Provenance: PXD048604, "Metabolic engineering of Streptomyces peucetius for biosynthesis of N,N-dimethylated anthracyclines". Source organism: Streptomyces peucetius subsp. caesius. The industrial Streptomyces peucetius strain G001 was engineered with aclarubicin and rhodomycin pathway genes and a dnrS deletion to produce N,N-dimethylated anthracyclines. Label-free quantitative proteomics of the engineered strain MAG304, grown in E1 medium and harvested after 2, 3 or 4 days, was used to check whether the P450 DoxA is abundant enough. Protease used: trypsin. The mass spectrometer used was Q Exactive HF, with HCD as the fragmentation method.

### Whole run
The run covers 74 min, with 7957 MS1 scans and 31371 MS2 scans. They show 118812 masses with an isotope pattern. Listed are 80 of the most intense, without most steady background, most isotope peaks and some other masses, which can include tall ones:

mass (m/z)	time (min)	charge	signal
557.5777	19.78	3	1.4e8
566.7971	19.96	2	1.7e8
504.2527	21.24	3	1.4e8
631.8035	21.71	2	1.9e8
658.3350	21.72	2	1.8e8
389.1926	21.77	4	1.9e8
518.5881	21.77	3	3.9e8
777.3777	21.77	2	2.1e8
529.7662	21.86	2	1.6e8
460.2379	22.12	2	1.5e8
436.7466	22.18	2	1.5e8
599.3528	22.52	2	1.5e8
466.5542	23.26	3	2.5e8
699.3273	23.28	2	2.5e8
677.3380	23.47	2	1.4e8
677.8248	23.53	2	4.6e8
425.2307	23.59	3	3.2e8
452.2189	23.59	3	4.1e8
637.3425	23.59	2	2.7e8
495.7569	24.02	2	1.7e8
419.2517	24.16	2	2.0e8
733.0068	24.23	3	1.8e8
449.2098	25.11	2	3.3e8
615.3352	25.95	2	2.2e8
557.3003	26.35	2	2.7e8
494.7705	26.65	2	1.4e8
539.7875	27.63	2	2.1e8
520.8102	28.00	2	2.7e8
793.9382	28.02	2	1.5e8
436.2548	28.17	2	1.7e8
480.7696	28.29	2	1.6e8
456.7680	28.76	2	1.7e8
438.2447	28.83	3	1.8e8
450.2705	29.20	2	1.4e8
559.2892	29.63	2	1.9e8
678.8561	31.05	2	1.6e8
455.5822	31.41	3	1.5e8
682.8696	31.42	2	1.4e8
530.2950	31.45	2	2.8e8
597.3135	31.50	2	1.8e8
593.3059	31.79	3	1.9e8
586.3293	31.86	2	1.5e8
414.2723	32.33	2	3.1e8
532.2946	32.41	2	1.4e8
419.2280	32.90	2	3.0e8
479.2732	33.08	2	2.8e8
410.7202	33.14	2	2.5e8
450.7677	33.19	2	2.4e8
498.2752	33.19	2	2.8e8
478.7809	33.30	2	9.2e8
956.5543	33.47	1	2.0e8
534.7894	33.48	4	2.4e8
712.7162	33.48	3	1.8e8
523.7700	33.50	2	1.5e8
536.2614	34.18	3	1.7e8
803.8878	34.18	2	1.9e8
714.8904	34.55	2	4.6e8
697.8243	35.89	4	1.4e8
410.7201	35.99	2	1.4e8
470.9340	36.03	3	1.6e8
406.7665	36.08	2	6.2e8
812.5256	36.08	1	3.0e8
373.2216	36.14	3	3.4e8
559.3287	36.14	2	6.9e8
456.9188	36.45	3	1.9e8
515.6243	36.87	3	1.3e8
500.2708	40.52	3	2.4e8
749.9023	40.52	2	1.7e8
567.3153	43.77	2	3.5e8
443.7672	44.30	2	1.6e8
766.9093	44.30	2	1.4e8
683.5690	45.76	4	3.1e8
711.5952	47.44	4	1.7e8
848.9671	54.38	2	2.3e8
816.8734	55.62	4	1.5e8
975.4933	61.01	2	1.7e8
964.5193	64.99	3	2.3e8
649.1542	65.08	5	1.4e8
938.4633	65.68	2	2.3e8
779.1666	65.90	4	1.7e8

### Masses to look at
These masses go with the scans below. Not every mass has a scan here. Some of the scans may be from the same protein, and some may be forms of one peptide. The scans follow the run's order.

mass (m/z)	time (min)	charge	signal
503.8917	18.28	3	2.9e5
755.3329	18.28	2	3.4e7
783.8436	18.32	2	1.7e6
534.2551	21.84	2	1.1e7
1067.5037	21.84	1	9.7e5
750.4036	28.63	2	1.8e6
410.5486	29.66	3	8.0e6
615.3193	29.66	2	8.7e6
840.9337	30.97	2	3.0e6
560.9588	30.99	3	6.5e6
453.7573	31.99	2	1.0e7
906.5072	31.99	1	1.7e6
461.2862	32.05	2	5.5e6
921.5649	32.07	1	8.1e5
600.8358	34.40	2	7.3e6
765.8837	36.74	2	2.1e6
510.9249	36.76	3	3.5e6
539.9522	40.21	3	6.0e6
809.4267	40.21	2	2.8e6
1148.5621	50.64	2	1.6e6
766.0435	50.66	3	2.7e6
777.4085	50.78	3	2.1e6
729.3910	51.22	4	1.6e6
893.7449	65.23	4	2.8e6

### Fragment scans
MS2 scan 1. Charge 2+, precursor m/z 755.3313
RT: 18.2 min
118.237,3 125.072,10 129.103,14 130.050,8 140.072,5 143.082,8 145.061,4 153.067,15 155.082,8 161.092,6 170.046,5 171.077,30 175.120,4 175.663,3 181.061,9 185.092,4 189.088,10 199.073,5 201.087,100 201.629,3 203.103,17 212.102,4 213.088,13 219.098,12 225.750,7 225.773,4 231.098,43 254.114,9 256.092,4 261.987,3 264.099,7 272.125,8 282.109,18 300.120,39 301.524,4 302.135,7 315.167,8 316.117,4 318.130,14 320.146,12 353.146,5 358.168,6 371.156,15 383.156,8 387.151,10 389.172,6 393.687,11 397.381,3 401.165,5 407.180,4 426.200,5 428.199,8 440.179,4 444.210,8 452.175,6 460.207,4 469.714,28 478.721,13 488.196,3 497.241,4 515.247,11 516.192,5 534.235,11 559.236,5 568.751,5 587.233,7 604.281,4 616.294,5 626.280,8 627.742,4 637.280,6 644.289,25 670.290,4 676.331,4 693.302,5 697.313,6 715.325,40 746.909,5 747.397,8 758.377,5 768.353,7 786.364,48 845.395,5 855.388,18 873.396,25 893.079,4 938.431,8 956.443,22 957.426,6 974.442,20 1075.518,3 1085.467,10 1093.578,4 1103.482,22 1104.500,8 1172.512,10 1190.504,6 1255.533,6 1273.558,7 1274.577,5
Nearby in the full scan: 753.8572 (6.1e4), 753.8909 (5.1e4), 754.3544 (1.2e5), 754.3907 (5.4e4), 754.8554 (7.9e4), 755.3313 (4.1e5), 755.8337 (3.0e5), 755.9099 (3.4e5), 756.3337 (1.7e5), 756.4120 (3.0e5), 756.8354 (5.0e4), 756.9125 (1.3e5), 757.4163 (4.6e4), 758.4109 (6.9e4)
Sequence: KADEAEAASTESTEA, 99%
Annotation: 201.087 y2-18; 786.364 b8; 231.098 TE internal; 715.325 b7; 300.120 STE-18 internal; 171.077 ST-18 internal; 873.396 b9; 644.289 b6; 1103.482 b11; 956.443 b10-18; 974.442 b10; 855.388 b9-18; 203.103 TE-28 internal; 318.130 STE internal; 478.721 b10-18^2; 213.088 TE-18 internal; 219.098 y2; 320.146 y3; 515.247 b5; 393.687 b8^2; 1172.512 b12-18; 189.088 ST internal; 387.151 ADEA internal; 1085.467 b11-18; 254.114 AEA-18 internal; 626.280 b6-18; 428.199 b9-18^2; 444.210 b4; 315.167 b3; 272.125 AEA internal; 143.082 AA internal; 1273.558 b13-18; 302.135 y3-18; 768.353 b8-18; 697.313 b7-18; 957.426 b10-17; 389.172 y4-18; 161.092 ST-28 internal; 358.168 b7^2; 1190.504 b12; 401.165 EAEA internal; 426.200 b4-18; 616.294 a6; 497.241 b5-18; 407.180 y4; 316.117 ADE internal

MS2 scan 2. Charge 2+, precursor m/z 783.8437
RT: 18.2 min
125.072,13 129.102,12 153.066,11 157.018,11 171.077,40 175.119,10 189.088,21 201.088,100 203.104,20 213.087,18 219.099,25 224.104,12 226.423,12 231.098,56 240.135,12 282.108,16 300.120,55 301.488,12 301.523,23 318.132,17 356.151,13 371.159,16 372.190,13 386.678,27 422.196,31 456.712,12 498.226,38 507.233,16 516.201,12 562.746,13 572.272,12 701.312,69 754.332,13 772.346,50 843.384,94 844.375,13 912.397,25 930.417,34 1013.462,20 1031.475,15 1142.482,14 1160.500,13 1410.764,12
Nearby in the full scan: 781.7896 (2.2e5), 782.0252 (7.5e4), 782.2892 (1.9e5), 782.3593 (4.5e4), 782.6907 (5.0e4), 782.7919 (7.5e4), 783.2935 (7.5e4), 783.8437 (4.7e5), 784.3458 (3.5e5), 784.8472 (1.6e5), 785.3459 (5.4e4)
Compared with scan 1, the neutral mass is about 57.02 Da heavier. Shared peaks include that scan's y2. Shifted by that mass, divided by the ion's charge: that scan's b3 to 372.190, b5 to 572.272, b6 to 701.312, b7 to 772.346, b7^2 to 386.678.
Sequence: (cam)-KADEAEAASTESTEA, 55% / K(cam)ADEAEAASTESTEA, 10% / KAD(cam)EAEAASTESTEA, 5%
Same sequence; the site is what is uncertain.
Annotation, taking the likeliest candidate: 201.088 y2-18; 843.384 b8; 701.312 b6; 231.098 TE internal; 300.120 STE-18 internal; 772.346 b7; 171.077 ST-18 internal; 930.417 b9; 422.196 b8^2; 386.678 b7^2; 912.397 b9-18; 219.099 y2; 189.088 ST internal; 203.104 TE-28 internal; 1013.462 b10-18; 213.087 TE-18 internal; 318.132 STE internal; 507.233 b10-18^2; 1031.475 b10; 1142.482 b11-18; 372.190 b3; 1160.500 b11; 754.332 b7-18; 572.272 b5; 240.135 b2-17; 456.712 b9-18^2

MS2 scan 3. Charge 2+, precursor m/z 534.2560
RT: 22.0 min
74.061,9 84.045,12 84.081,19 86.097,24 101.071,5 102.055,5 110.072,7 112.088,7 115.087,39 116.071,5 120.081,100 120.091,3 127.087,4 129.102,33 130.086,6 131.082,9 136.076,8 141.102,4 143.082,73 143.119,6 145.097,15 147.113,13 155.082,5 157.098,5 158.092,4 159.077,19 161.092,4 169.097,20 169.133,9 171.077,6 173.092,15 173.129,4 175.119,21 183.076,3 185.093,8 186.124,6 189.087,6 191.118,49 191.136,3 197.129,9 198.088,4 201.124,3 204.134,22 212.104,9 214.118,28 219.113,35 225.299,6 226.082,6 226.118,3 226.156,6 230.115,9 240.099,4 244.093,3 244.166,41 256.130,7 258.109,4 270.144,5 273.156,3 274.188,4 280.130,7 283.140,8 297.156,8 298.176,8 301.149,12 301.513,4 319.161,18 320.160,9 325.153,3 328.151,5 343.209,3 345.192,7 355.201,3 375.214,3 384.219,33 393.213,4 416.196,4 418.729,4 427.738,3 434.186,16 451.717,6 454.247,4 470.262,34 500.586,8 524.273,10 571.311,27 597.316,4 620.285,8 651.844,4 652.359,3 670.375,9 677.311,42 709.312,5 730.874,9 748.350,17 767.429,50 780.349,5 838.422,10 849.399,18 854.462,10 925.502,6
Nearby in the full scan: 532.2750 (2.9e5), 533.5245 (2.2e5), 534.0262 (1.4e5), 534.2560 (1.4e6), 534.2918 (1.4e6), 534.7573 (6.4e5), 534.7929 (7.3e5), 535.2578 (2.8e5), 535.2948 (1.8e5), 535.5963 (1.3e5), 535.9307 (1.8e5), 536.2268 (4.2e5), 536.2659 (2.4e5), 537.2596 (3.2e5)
Sequence: FATAGSVDDGK, 99%
Annotation: 120.081 imm(F); 191.118 a2; 677.311 y7; 219.113 b2; 129.102 y1-18; 204.134 y2; 84.081 imm(K-17); 319.161 y3; 849.399 y9; 748.350 y8; 434.186 y4; 147.113 y1; 301.149 y3-18; 212.104 TAG-18 internal; 320.160 b3; 74.061 imm(T); 230.115 TAG internal; 620.285 y6; 186.124 y2-18; 451.717 y10-18^2; 130.086 y1-17; 416.196 y9-18^2
Probable co-eluting peptide: AAASPVTPEPK/2 at m/z 534.29, with 143.082 b2; 214.118 b3; 244.166 y2; 470.262 y4; 571.311 y5; 670.375 y6; 767.429 y7; 854.462 y8; 925.502 y9

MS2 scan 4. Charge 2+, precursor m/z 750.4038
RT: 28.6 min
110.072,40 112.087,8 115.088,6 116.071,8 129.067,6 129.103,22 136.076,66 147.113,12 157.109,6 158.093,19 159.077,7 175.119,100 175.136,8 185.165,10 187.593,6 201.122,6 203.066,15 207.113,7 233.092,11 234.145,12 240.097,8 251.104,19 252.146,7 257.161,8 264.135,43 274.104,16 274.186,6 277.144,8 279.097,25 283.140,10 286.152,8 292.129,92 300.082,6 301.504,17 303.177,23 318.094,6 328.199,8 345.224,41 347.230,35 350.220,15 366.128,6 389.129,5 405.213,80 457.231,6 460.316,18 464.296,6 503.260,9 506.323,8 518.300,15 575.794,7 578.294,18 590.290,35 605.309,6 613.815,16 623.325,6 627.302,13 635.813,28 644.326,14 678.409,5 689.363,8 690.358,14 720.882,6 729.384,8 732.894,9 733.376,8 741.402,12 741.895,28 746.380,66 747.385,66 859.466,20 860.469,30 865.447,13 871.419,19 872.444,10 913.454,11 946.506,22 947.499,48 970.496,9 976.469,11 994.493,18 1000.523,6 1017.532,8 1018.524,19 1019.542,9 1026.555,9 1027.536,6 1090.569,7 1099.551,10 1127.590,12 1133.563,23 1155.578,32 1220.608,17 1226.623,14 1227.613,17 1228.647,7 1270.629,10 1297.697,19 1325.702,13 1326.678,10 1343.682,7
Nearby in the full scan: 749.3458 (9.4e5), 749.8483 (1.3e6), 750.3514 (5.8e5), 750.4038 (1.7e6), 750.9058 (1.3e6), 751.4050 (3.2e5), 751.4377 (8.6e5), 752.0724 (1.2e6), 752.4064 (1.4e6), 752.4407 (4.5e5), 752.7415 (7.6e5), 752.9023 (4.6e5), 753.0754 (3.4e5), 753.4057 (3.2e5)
Sequence: LVHREDYIEAVR, 85% / LVHREDYLEAVR, 15%
Leucine and isoleucine cannot be told apart here.
Annotation, taking the likeliest candidate: 175.119 y1; 136.076 imm(Y); 345.224 y3; 110.072 imm(H); 1155.578 b9; 741.895 p-17^2; 635.813 y10-17^2; 1133.563 y9-17; 158.093 y1-17; 1297.697 a11; 994.493 y8; 578.294 b9^2; 613.815 b10^2; 350.220 b3; 1226.623 b10; 644.326 y10^2; 1325.702 b11; 865.447 y7; 741.402 p-18^2; 1127.590 a9; 976.469 y8-18; 913.454 b7; 185.165 a2; 1270.629 y10-17; 1026.555 b8; 257.161 y2-17; 733.376 b6-17; 112.087 imm(R-17); 506.323 b4; 328.199 y3-17; 575.794 y9^2; 457.231 b7^2; 157.109 y1-18; 605.309 b10-17^2; 274.186 y2
Probable co-eluting peptide: YDSDASLGVSAEQR/2 at m/z 749.35, with 279.097 b2; 303.177 y2; 366.128 b3; 503.260 y4; 590.290 y5; 689.363 y6; 746.380 y7; 859.466 y8; 1017.532 y10

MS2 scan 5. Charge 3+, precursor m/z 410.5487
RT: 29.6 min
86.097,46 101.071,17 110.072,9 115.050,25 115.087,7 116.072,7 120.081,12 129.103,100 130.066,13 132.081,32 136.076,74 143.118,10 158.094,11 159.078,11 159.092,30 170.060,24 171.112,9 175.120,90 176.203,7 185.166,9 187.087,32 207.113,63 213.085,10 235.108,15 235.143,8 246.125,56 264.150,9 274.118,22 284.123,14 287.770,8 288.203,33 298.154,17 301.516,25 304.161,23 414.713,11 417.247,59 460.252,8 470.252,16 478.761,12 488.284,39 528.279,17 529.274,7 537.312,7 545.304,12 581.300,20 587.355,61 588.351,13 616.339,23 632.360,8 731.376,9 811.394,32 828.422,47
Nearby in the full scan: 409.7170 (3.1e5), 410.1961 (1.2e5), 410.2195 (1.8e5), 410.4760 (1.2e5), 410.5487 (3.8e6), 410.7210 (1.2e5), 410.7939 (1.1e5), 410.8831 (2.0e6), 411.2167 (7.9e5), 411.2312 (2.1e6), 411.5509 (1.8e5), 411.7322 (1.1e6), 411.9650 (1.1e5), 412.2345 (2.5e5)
Sequence: SWKPDAQLER, 99%
Annotation: 175.120 y1; 417.247 y3; 246.125 a2; 828.422 y7; 86.097 imm(L/I); 811.394 y7-17; 159.092 imm(W); 304.161 y2; 616.339 y5; 274.118 b2; 528.279 y4-17; 101.071 imm(Q); 470.252 y8-17^2; 284.123 PDA internal; 478.761 y8^2; 545.304 y4; 414.713 y7^2; 158.094 y1-17; 213.085 PD internal; 264.150 y4-18^2; 731.376 y6

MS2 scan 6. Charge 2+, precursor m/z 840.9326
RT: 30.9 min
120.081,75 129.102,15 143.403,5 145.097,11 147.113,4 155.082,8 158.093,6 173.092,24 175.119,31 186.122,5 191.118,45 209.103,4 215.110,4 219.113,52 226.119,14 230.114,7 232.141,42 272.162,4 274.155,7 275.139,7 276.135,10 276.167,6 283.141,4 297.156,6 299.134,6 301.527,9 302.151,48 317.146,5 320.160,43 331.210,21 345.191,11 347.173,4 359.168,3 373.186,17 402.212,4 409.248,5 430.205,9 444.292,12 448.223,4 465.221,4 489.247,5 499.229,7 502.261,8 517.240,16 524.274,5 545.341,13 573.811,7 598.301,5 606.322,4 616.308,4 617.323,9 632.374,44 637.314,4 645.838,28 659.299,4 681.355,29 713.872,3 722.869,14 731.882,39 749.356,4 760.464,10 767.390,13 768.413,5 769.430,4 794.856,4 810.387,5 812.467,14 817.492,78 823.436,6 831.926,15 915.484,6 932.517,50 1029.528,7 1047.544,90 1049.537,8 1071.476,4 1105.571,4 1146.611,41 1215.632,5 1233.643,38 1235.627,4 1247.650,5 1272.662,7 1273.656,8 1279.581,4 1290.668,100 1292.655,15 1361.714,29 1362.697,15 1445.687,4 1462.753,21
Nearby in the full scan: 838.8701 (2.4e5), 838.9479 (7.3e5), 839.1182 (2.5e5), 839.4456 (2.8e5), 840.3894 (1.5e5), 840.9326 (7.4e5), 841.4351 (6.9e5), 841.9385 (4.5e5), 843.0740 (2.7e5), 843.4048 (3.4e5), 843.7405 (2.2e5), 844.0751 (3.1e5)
Relative to scan 3, this peptide measures about 613.35 Da heavier. Shared peaks include that scan's b2 and b3. Shifted by that mass: scan 3's y1 to 760.464 (y7 here), y2 to 817.492 (y8 here), y3 to 932.517 (y9 here), y4 to 1047.544 (y10 here), y6 to 1233.643 (y12 here).
Sequence: FATAGSVDDGKSTLVGR, 99%
Annotation: 1290.668 y13; 1047.544 y10; 817.492 y8; 120.081 imm(F); 219.113 b2; 932.517 y9; 302.151 b3-18; 191.118 a2; 632.374 y6; 320.160 b3; 232.141 y2; 1146.611 y11; 731.882 y15^2; 1233.643 y12; 175.119 y1; 1361.714 y14; 681.355 y14^2; 645.838 y13^2; 173.092 AT internal; 1462.753 y15; 331.210 y3; 373.186 b4-18; 517.240 b6-18; 831.926 p-18^2; 722.869 y15-18^2; 545.341 y5; 767.390 y16^2; 444.292 y4; 145.097 AT-28 internal; 760.464 y7; 430.205 b5-18; 617.323 y12^2; 1273.656 y13-18+i; 155.082 AT-18 internal; 573.811 y11^2; 1272.662 y13-18; 1029.528 y10-18; 230.114 TAG internal; 915.484 y9-17; 158.093 y1-17; 524.274 y10^2; 1215.632 y12-18; 317.146 TAGS internal; 409.248 y8^2; 186.122 GK internal; 616.308 b7-18; 749.356 b8; 448.223 b5; 215.110 y2-17

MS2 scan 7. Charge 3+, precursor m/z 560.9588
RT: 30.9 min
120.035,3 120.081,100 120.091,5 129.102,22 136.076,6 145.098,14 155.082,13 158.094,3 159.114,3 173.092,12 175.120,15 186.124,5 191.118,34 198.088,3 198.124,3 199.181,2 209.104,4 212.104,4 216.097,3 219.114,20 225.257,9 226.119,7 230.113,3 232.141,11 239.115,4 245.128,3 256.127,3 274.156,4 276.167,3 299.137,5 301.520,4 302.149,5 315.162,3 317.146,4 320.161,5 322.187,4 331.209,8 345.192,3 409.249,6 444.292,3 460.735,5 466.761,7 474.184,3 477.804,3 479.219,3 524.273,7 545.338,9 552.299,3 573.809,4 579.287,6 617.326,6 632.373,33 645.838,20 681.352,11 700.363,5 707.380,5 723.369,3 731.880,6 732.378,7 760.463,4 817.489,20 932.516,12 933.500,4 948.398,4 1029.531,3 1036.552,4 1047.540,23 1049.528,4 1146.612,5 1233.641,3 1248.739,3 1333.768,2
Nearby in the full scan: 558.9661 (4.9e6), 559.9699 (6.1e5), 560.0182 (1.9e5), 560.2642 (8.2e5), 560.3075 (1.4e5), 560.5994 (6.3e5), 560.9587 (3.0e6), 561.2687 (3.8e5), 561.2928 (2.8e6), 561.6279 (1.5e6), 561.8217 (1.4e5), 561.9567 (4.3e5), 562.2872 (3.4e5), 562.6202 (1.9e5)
The same neutral mass as scan 6, in a different charge state and at about the same time. The peaks in common include scan 6's y10^2, y11, y11^2, y12, y12^2, y13^2, y14^2 and y15^2.
Sequence: FATAGSVDDGKSTLVGR, 99%
Annotation: 120.081 imm(F); 191.118 a2; 632.373 y6; 1047.540 y10; 645.838 y13^2; 219.114 b2; 817.489 y8; 175.120 y1; 145.098 AT-28 internal; 155.082 AT-18 internal; 173.092 AT internal; 932.516 y9; 232.141 y2; 681.352 y14^2; 545.338 y5; 331.209 y3; 732.378 y15^2+i; 524.273 y10^2; 466.761 y9^2; 409.249 y8^2; 731.880 y15^2; 617.326 y12^2; 302.149 b3-18; 186.124 GK internal; 1146.612 y11; 320.161 b3; 212.104 TAG-18 internal; 760.463 y7; 573.809 y11^2; 317.146 TAGS internal; 444.292 y4; 1029.531 y10-18; 198.088 AGS-18 internal; 158.094 y1-17; 1233.641 y12; 216.097 AGS internal; 723.369 y15-17^2; 230.113 TAG internal

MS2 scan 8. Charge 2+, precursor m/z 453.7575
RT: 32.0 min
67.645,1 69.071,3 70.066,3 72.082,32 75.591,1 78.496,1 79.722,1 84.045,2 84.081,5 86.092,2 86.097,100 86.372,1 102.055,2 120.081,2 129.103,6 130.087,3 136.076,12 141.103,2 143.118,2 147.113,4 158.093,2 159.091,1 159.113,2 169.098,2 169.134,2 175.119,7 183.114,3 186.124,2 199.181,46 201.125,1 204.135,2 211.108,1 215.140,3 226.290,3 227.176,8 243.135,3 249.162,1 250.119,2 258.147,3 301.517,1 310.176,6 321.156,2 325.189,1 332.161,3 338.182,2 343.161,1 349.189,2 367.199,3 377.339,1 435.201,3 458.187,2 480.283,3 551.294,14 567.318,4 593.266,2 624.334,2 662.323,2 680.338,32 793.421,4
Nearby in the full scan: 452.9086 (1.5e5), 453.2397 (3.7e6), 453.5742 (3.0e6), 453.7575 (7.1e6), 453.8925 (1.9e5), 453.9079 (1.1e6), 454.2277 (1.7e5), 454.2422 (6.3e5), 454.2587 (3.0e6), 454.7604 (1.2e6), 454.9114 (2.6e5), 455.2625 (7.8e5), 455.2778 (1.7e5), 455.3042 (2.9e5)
Sequence: IIEVNYR, 85%
Annotation: 86.097 imm(L/I); 199.181 a2; 72.082 imm(V); 680.338 y5; 551.294 y4; 136.076 imm(Y); 227.176 b2; 175.119 y1; 793.421 y6; 435.201 y3-17; 215.140 IE-28 internal; 243.135 IE internal; 332.161 y5-17^2; 321.156 y2-17; 662.323 y5-18; 338.182 y2; 84.045 imm(E-18); 102.055 imm(E); 158.093 y1-17; 343.161 EVN internal

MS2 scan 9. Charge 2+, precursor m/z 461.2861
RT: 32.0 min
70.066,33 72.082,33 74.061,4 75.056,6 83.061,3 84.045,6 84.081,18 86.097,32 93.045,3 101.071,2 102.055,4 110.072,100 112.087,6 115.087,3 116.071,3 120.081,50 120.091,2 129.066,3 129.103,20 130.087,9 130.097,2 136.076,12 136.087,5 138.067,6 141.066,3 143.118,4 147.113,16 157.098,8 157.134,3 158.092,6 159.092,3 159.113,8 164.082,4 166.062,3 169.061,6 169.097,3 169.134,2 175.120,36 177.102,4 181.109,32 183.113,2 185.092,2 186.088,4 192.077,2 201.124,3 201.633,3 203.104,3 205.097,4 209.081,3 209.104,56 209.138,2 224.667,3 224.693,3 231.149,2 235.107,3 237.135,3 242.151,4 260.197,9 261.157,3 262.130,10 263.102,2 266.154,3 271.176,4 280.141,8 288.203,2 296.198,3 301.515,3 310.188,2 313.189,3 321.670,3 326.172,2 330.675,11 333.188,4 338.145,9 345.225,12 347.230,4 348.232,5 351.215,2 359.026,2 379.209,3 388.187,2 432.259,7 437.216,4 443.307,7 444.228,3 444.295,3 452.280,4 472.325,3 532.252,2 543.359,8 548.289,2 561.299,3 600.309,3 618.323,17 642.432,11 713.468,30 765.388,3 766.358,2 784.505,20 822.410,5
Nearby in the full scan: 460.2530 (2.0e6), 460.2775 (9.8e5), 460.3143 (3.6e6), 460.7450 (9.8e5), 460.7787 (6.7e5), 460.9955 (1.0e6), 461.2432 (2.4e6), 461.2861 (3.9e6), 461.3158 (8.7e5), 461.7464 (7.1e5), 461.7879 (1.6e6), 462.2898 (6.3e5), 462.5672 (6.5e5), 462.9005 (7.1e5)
Sequence: HAAVAALLR, 99%
Annotation: 110.072 imm(H); 209.104 b2; 175.120 y1; 72.082 imm(V); 86.097 imm(L/I); 181.109 a2; 713.468 y7; 784.505 y8; 642.432 y6; 262.130 b3-18; 543.359 y5; 280.141 b3; 158.092 y1-17; 112.087 imm(R-17); 452.280 p-18^2; 271.176 y2-17; 242.151 AAV internal; 472.325 y4; 379.209 b4; 313.189 AAVA internal; 351.215 a4; 288.203 y2

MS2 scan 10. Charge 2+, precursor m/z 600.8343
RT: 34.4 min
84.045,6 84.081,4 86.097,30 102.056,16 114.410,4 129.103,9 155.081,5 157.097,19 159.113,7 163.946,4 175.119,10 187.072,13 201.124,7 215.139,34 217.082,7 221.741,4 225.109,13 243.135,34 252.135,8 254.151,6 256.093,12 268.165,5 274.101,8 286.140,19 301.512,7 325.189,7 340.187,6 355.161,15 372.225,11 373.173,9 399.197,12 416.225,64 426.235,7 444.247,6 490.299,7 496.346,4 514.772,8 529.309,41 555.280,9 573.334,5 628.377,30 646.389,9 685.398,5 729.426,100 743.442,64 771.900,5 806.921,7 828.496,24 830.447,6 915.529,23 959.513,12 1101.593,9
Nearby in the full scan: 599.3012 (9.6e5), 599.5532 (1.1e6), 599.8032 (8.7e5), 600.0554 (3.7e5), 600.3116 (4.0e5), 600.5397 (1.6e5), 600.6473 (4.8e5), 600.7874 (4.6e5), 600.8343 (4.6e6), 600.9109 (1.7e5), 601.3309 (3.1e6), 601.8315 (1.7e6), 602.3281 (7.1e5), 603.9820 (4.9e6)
Sequence: VGESVTVLPSGR, 99%
Annotation: 729.426 y7; 416.225 y4; 529.309 y5; 86.097 imm(L/I); 628.377 y6; 828.496 y8; 915.529 y9; 286.140 b3; 157.097 b2; 102.056 imm(E); 355.161 b4-18; 187.072 GE internal; 399.197 y4-17; 256.093 GES-18 internal; 175.119 y1; 373.173 b4; 555.280 b6-18; 1101.593 y11; 129.103 a2; 274.101 GES internal; 217.082 ES internal; 201.124 VT internal; 84.045 imm(E-18)
Probable co-eluting peptide: LETDPGVLTTR/2 at m/z 601.33, with 243.135 b2; 490.299 y4; 646.389 y6; 743.442 y7; 959.513 y9

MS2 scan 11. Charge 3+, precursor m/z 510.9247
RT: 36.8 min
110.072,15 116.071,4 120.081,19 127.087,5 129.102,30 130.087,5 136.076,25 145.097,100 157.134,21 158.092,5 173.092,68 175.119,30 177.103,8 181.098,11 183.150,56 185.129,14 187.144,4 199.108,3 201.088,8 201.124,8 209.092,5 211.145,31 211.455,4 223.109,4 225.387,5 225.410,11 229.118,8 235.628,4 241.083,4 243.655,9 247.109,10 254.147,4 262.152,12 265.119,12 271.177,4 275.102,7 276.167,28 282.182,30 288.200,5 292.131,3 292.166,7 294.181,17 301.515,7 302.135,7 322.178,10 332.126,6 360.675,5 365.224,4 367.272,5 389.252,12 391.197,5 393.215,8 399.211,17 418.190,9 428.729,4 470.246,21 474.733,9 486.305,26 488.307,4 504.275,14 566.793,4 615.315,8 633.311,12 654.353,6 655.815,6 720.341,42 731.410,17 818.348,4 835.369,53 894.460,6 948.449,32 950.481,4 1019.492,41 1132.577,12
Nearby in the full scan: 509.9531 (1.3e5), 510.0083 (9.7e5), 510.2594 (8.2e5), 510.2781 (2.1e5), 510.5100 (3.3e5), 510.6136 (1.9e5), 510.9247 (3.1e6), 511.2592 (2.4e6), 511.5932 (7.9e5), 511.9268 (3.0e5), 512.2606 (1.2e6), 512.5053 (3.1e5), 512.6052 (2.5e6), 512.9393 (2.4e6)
Sequence: TAEPLALDSYAHSR, 99%
Annotation: 145.097 a2; 173.092 b2; 183.150 PL-28 internal; 835.369 y7; 720.341 y6; 1019.492 y9; 948.449 y8; 211.145 PL internal; 282.182 PLA internal; 175.119 y1; 136.076 imm(Y); 157.134 LA-28 internal; 470.246 y4; 399.211 y3; 110.072 imm(H); 185.129 LA internal; 1132.577 y10; 262.152 y2; 633.311 y5; 474.733 y8^2; 418.190 y7^2; 229.118 LD internal; 615.315 y11^2; 201.088 AE internal; 201.124 LD-28 internal; 302.135 b3; 360.675 y6^2; 158.092 y1-17; 235.628 y4^2; 818.348 y7-17; 566.793 y10^2

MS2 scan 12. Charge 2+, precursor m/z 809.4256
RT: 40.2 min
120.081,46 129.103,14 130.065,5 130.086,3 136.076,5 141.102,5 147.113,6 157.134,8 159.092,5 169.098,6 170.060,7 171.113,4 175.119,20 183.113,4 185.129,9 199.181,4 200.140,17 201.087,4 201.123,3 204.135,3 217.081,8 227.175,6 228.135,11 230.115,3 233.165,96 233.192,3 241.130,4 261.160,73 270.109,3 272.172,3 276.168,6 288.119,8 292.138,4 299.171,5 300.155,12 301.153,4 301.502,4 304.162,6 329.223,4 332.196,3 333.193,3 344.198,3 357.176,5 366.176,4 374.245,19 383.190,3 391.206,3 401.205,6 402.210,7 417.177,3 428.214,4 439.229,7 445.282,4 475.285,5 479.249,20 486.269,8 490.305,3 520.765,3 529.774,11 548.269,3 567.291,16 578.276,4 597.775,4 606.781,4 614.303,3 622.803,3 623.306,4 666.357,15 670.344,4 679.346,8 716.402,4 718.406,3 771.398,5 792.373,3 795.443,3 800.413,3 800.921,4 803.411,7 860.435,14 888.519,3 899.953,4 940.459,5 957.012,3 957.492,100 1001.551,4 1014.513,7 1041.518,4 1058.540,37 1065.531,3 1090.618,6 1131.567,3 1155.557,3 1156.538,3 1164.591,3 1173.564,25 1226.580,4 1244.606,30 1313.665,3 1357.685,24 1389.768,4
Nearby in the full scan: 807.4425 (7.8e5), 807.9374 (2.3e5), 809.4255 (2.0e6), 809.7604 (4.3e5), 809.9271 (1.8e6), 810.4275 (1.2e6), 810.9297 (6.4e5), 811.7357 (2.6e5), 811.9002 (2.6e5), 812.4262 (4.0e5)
Sequence: FILADTPGHVQYTR, 99%
Annotation: 957.492 y8; 233.165 a2; 261.160 b2; 120.081 imm(F); 1058.540 y9; 1244.606 y11; 1173.564 y10; 1357.685 y12; 175.119 y1; 479.249 y8^2; 374.245 b3; 200.140 VQ-28 internal; 567.291 y4; 666.357 y5; 860.435 y7; 300.155 LAD internal; 529.774 y9^2; 228.135 VQ internal; 185.129 LA internal; 679.346 y12^2; 217.081 DT internal; 288.119 ADT internal; 157.134 LA-28 internal; 803.411 y6; 439.229 y3; 401.205 LADT internal; 276.168 y2; 227.175 IL internal; 136.076 imm(Y); 940.459 y8-17; 670.344 y12-18^2; 800.921 p-18^2+i; 1226.580 y11-18; 445.282 b4; 199.181 IL-28 internal; 1041.518 y9-17; 578.276 y10-18^2; 623.306 y11^2+i; 622.803 y11^2; 1155.557 y10-18; 520.765 y9-18^2; 800.413 p-18^2; 270.109 ADT-18 internal; 391.206 PGHV internal; 1156.538 y10-17

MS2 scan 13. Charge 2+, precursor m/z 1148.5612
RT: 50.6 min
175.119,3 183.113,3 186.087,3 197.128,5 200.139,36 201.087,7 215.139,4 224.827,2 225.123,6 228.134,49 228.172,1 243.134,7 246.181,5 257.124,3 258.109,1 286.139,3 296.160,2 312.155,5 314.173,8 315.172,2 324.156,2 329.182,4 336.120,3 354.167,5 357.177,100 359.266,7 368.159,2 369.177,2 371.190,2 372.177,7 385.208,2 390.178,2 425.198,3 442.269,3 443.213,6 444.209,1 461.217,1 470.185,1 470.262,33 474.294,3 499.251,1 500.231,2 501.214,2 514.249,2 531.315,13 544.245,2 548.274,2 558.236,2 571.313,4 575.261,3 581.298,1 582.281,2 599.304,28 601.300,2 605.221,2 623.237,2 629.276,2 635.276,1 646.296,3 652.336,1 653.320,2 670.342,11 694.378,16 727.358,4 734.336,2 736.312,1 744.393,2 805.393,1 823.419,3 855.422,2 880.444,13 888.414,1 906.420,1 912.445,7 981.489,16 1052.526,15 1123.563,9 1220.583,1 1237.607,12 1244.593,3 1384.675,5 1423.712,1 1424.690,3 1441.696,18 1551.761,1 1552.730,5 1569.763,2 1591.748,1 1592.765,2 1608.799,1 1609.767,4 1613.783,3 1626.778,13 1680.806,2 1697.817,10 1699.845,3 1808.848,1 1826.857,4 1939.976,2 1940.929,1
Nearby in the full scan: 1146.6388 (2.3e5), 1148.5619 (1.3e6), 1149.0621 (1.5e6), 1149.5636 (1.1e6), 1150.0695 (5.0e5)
Sequence: (cam)-VAELEAGQGFNAATGEYGDLVK, 65%
Annotation: 357.177 b3; 228.134 b2; 200.139 a2; 470.262 b4; 599.304 b5; 1441.696 y14; 981.489 y9; 694.378 y6; 1052.526 y10; 880.444 y8; 1626.778 y16; 531.315 y5; 1237.607 y12; 670.342 b6; 1697.817 y17; 1123.563 y11; 314.173 AEL internal; 201.087 AE internal; 372.177 ELE internal; 912.445 b9; 243.134 EL internal; 359.266 y3; 225.123 EL-18 internal; 443.213 AELE internal; 246.181 y2; 1384.675 y13; 1552.730 y15-17; 354.167 ELE-18 internal; 1826.857 y18; 215.139 EL-28 internal; 329.182 a3; 571.313 a5; 727.358 b7; 442.269 a4; 286.139 GDL internal; 257.124 AGQ internal; 1244.593 b12; 474.294 y4; 823.419 y7; 186.087 GQ internal; 336.120 YGD internal; 855.422 b8; 1569.763 y15; 296.160 AEL-18 internal; 371.190 LEAG internal; 385.208 GDLV internal; 390.178 GQGF internal; 1808.848 y18-18; 581.298 b5-18; 652.336 b6-18; 258.109 EAG internal; 1220.583 y12-17; 228.172 y2-18

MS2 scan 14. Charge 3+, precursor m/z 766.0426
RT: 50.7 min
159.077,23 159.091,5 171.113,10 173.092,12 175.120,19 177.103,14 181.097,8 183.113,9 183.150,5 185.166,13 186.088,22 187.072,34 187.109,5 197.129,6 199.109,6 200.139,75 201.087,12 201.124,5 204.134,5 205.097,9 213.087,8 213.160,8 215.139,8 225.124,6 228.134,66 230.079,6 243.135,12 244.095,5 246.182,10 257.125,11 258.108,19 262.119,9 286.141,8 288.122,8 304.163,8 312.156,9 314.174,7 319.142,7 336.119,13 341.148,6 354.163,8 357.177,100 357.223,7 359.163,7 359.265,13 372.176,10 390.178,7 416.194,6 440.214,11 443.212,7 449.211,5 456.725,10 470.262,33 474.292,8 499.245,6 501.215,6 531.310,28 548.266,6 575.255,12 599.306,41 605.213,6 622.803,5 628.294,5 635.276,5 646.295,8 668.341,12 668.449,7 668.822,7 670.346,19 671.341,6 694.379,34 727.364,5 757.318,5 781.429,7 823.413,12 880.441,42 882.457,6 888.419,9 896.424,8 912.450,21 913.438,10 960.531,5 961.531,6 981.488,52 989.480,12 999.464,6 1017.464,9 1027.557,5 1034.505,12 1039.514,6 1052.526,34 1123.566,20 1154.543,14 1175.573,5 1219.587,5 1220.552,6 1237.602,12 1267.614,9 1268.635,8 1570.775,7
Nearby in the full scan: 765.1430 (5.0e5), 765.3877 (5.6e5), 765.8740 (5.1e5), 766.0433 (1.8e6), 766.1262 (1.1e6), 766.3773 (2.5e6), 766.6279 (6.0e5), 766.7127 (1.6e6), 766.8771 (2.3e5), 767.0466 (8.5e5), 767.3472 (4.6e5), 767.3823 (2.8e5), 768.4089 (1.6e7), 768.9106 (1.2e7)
Sequence: (cam)-VAELEAGQGFNAATGEYGDLVK, 75%
Annotation: 357.177 b3; 200.139 a2; 228.134 b2; 981.488 y9; 880.441 y8; 599.306 b5; 1052.526 y10; 187.072 GE internal; 694.379 y6; 470.262 b4; 531.310 y5; 159.077 TG internal; 186.088 GQ internal; 912.450 b9; 1123.566 y11; 258.108 EAG internal; 670.346 b6; 177.103 GF-28 internal; 359.265 y3; 185.166 LV-28 internal; 336.119 YGD internal; 1237.602 y12; 201.087 AE internal; 173.092 AT internal; 243.135 EL internal; 823.413 y7; 1034.505 y10-18; 257.125 AGQ internal; 246.182 y2; 372.176 ELE internal; 205.097 GF internal; 262.119 FN internal; 215.139 EL-28 internal; 213.160 LV internal; 354.163 ELE-18 internal; 474.292 y4; 286.141 GDL internal; 390.178 GQGF internal; 443.212 AELE internal; 319.142 GFN internal; 314.174 AEL internal; 225.124 EL-18 internal; 727.364 b7; 1219.587 y12-18

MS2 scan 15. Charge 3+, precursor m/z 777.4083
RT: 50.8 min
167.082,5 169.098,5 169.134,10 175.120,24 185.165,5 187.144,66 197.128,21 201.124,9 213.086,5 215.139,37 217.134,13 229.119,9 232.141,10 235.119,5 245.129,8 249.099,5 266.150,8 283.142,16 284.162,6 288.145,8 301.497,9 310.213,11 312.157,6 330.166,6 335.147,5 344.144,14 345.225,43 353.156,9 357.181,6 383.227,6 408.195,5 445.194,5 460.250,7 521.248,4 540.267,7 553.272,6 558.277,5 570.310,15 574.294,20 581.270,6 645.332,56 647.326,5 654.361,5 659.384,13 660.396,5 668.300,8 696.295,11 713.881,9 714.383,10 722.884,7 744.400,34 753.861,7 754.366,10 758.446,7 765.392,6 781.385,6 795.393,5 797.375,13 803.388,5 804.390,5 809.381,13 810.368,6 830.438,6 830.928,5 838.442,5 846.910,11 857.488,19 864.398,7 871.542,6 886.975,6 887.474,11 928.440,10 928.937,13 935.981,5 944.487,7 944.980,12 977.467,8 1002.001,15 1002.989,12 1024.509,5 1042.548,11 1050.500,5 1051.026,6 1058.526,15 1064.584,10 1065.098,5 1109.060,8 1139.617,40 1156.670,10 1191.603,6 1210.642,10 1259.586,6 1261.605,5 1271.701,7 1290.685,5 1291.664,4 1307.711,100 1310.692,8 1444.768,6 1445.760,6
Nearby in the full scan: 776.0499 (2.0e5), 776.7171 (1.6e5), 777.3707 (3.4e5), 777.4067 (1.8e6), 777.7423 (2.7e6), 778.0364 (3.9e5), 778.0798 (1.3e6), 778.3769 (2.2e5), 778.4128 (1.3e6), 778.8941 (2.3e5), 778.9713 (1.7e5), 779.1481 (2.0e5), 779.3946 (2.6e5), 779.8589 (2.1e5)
Sequence: LTLDDLSQHPAPGQLVANDIGR, 99%
Annotation: 1307.711 y13; 187.144 a2; 645.332 y6; 345.225 y3; 1139.617 y11; 215.139 b2; 744.400 y7; 175.120 y1; 197.128 b2-18; 574.294 y5; 857.488 y8; 283.142 PGQ internal; 1002.001 y19^2; 570.310 y11^2; 1058.526 y20^2; 344.144 LDD internal; 887.474 y17^2+i; 1042.548 y10; 310.213 b3-18; 1210.642 y12; 714.383 y14-17^2; 232.141 y2; 201.124 LS internal; 713.881 y14-18^2; 353.156 SQH internal; 229.119 LD internal; 1109.060 y21^2; 266.150 PAP internal; 460.250 y4; 944.487 y18^2; 540.267 b5-18; 722.884 y14^2; 1445.760 y14+i; 886.975 y17^2; 830.438 y16^2; 330.166 TLD internal; 312.157 TLD-18 internal; 1191.603 b11; 1444.768 y14; 335.147 SQH-18 internal; 935.981 b18^2; 654.361 y13^2; 235.119 HP internal; 558.277 b5; 445.194 TLDD internal; 169.098 PA internal; 1290.685 y13-17

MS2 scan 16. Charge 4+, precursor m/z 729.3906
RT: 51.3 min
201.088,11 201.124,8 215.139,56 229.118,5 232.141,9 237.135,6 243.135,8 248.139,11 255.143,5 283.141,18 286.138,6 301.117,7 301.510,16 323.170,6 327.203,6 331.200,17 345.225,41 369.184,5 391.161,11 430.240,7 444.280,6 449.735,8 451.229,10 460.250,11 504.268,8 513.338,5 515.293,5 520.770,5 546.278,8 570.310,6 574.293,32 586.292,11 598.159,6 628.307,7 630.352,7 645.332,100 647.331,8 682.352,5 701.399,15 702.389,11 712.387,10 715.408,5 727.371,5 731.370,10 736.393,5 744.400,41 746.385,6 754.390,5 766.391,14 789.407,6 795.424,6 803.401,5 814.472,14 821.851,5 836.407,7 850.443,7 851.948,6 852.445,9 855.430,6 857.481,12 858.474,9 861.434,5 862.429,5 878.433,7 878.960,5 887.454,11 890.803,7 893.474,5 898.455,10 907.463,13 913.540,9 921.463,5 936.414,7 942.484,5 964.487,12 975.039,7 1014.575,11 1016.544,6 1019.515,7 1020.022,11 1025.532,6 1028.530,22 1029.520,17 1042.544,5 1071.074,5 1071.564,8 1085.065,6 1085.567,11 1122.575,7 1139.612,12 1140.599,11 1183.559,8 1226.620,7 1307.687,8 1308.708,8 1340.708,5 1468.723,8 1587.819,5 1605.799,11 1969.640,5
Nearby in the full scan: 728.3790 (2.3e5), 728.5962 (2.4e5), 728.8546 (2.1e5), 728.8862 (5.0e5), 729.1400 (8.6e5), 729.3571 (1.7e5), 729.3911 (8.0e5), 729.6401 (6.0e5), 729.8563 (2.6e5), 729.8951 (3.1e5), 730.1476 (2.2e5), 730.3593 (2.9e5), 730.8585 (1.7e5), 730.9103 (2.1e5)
Sequence: EIPSRLTLDDLSQHPAPGQLVANDIGR selected as M+2, 99%
Annotation: 645.332 y6; 215.139 a2; 345.225 y3; 744.400 y7; 574.293 y5; 1028.530 b19^2; 283.141 PGQ internal; 1139.612 y11; 964.487 b18^2; 857.481 y8; 1020.022 b19-17^2; 1605.799 b14; 887.454 b16^2; 460.250 y4; 1140.599 b10; 1085.567 b20^2+i; 451.229 PAPGQ internal; 232.141 y2; 852.445 b15^2+i; 1307.687 y13; 243.135 b2; 201.124 LS internal; 628.307 y6-17; 890.803 y25^3; 1019.515 b19-18^2; 1122.575 b10-18; 570.310 y11^2; 851.948 b15^2; 1025.532 y10-17; 1085.065 b20^2; 286.138 DIG internal; 323.170 y6^2; 1042.544 y10; 229.118 LD internal; 878.960 b16-17^2; 803.401 b14^2; 727.371 y7-17; 1340.708 b12; 1587.819 b14-18

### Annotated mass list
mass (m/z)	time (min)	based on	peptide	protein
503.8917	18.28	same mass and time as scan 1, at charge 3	KADEAEAASTESTEA	-
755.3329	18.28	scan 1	KADEAEAASTESTEA	-
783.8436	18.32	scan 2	(cam)-KADEAEAASTESTEA (uncertain)	-
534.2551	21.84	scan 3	FATAGSVDDGK	sulfate adenylyltransferase (A0ABY6IEA2)
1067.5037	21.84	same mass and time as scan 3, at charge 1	FATAGSVDDGK	sulfate adenylyltransferase (A0ABY6IEA2)
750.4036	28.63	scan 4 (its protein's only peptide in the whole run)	LVHREDYIEAVR	Acetoin utilization protein AcuC (A0ABY6IL35) (rests on one peptide)
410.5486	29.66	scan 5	SWKPDAQLER	-
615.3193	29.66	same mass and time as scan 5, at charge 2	SWKPDAQLER	-
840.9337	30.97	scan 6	FATAGSVDDGKSTLVGR	sulfate adenylyltransferase (A0ABY6IEA2)
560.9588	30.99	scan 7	FATAGSVDDGKSTLVGR	sulfate adenylyltransferase (A0ABY6IEA2)
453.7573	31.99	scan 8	IIEVNYR	-
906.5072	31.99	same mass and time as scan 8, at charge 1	IIEVNYR	-
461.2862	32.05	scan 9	HAAVAALLR	sulfate adenylyltransferase (A0ABY6IEA2)
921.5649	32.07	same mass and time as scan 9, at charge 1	HAAVAALLR	sulfate adenylyltransferase (A0ABY6IEA2)
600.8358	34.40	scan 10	VGESVTVLPSGR	sulfate adenylyltransferase (A0ABY6IEA2)
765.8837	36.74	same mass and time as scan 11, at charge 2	TAEPLALDSYAHSR	sulfate adenylyltransferase (A0ABY6IEA2)
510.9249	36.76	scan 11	TAEPLALDSYAHSR	sulfate adenylyltransferase (A0ABY6IEA2)
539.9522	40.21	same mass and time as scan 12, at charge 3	FILADTPGHVQYTR	sulfate adenylyltransferase (A0ABY6IEA2)
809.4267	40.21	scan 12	FILADTPGHVQYTR	sulfate adenylyltransferase (A0ABY6IEA2)
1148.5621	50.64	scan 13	(cam)-VAELEAGQGFNAATGEYGDLVK (uncertain)	-
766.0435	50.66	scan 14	(cam)-VAELEAGQGFNAATGEYGDLVK (uncertain)	-
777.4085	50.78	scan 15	LTLDDLSQHPAPGQLVANDIGR	sulfate adenylyltransferase (A0ABY6IEA2)
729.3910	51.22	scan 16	EIPSRLTLDDLSQHPAPGQLVANDIGR selected as M+2	sulfate adenylyltransferase (A0ABY6IEA2)
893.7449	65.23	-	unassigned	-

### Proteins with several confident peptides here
- Scans 3, 6, 7, 9, 10, 11, 12, 15 and 16: 8 peptides of sulfate adenylyltransferase (OGH68_29610, A0ABY6IEA2). These scans cover residues 20-36, 97-110, 139-147, 265-276, 361-387 and 392-405 of its 449 residues.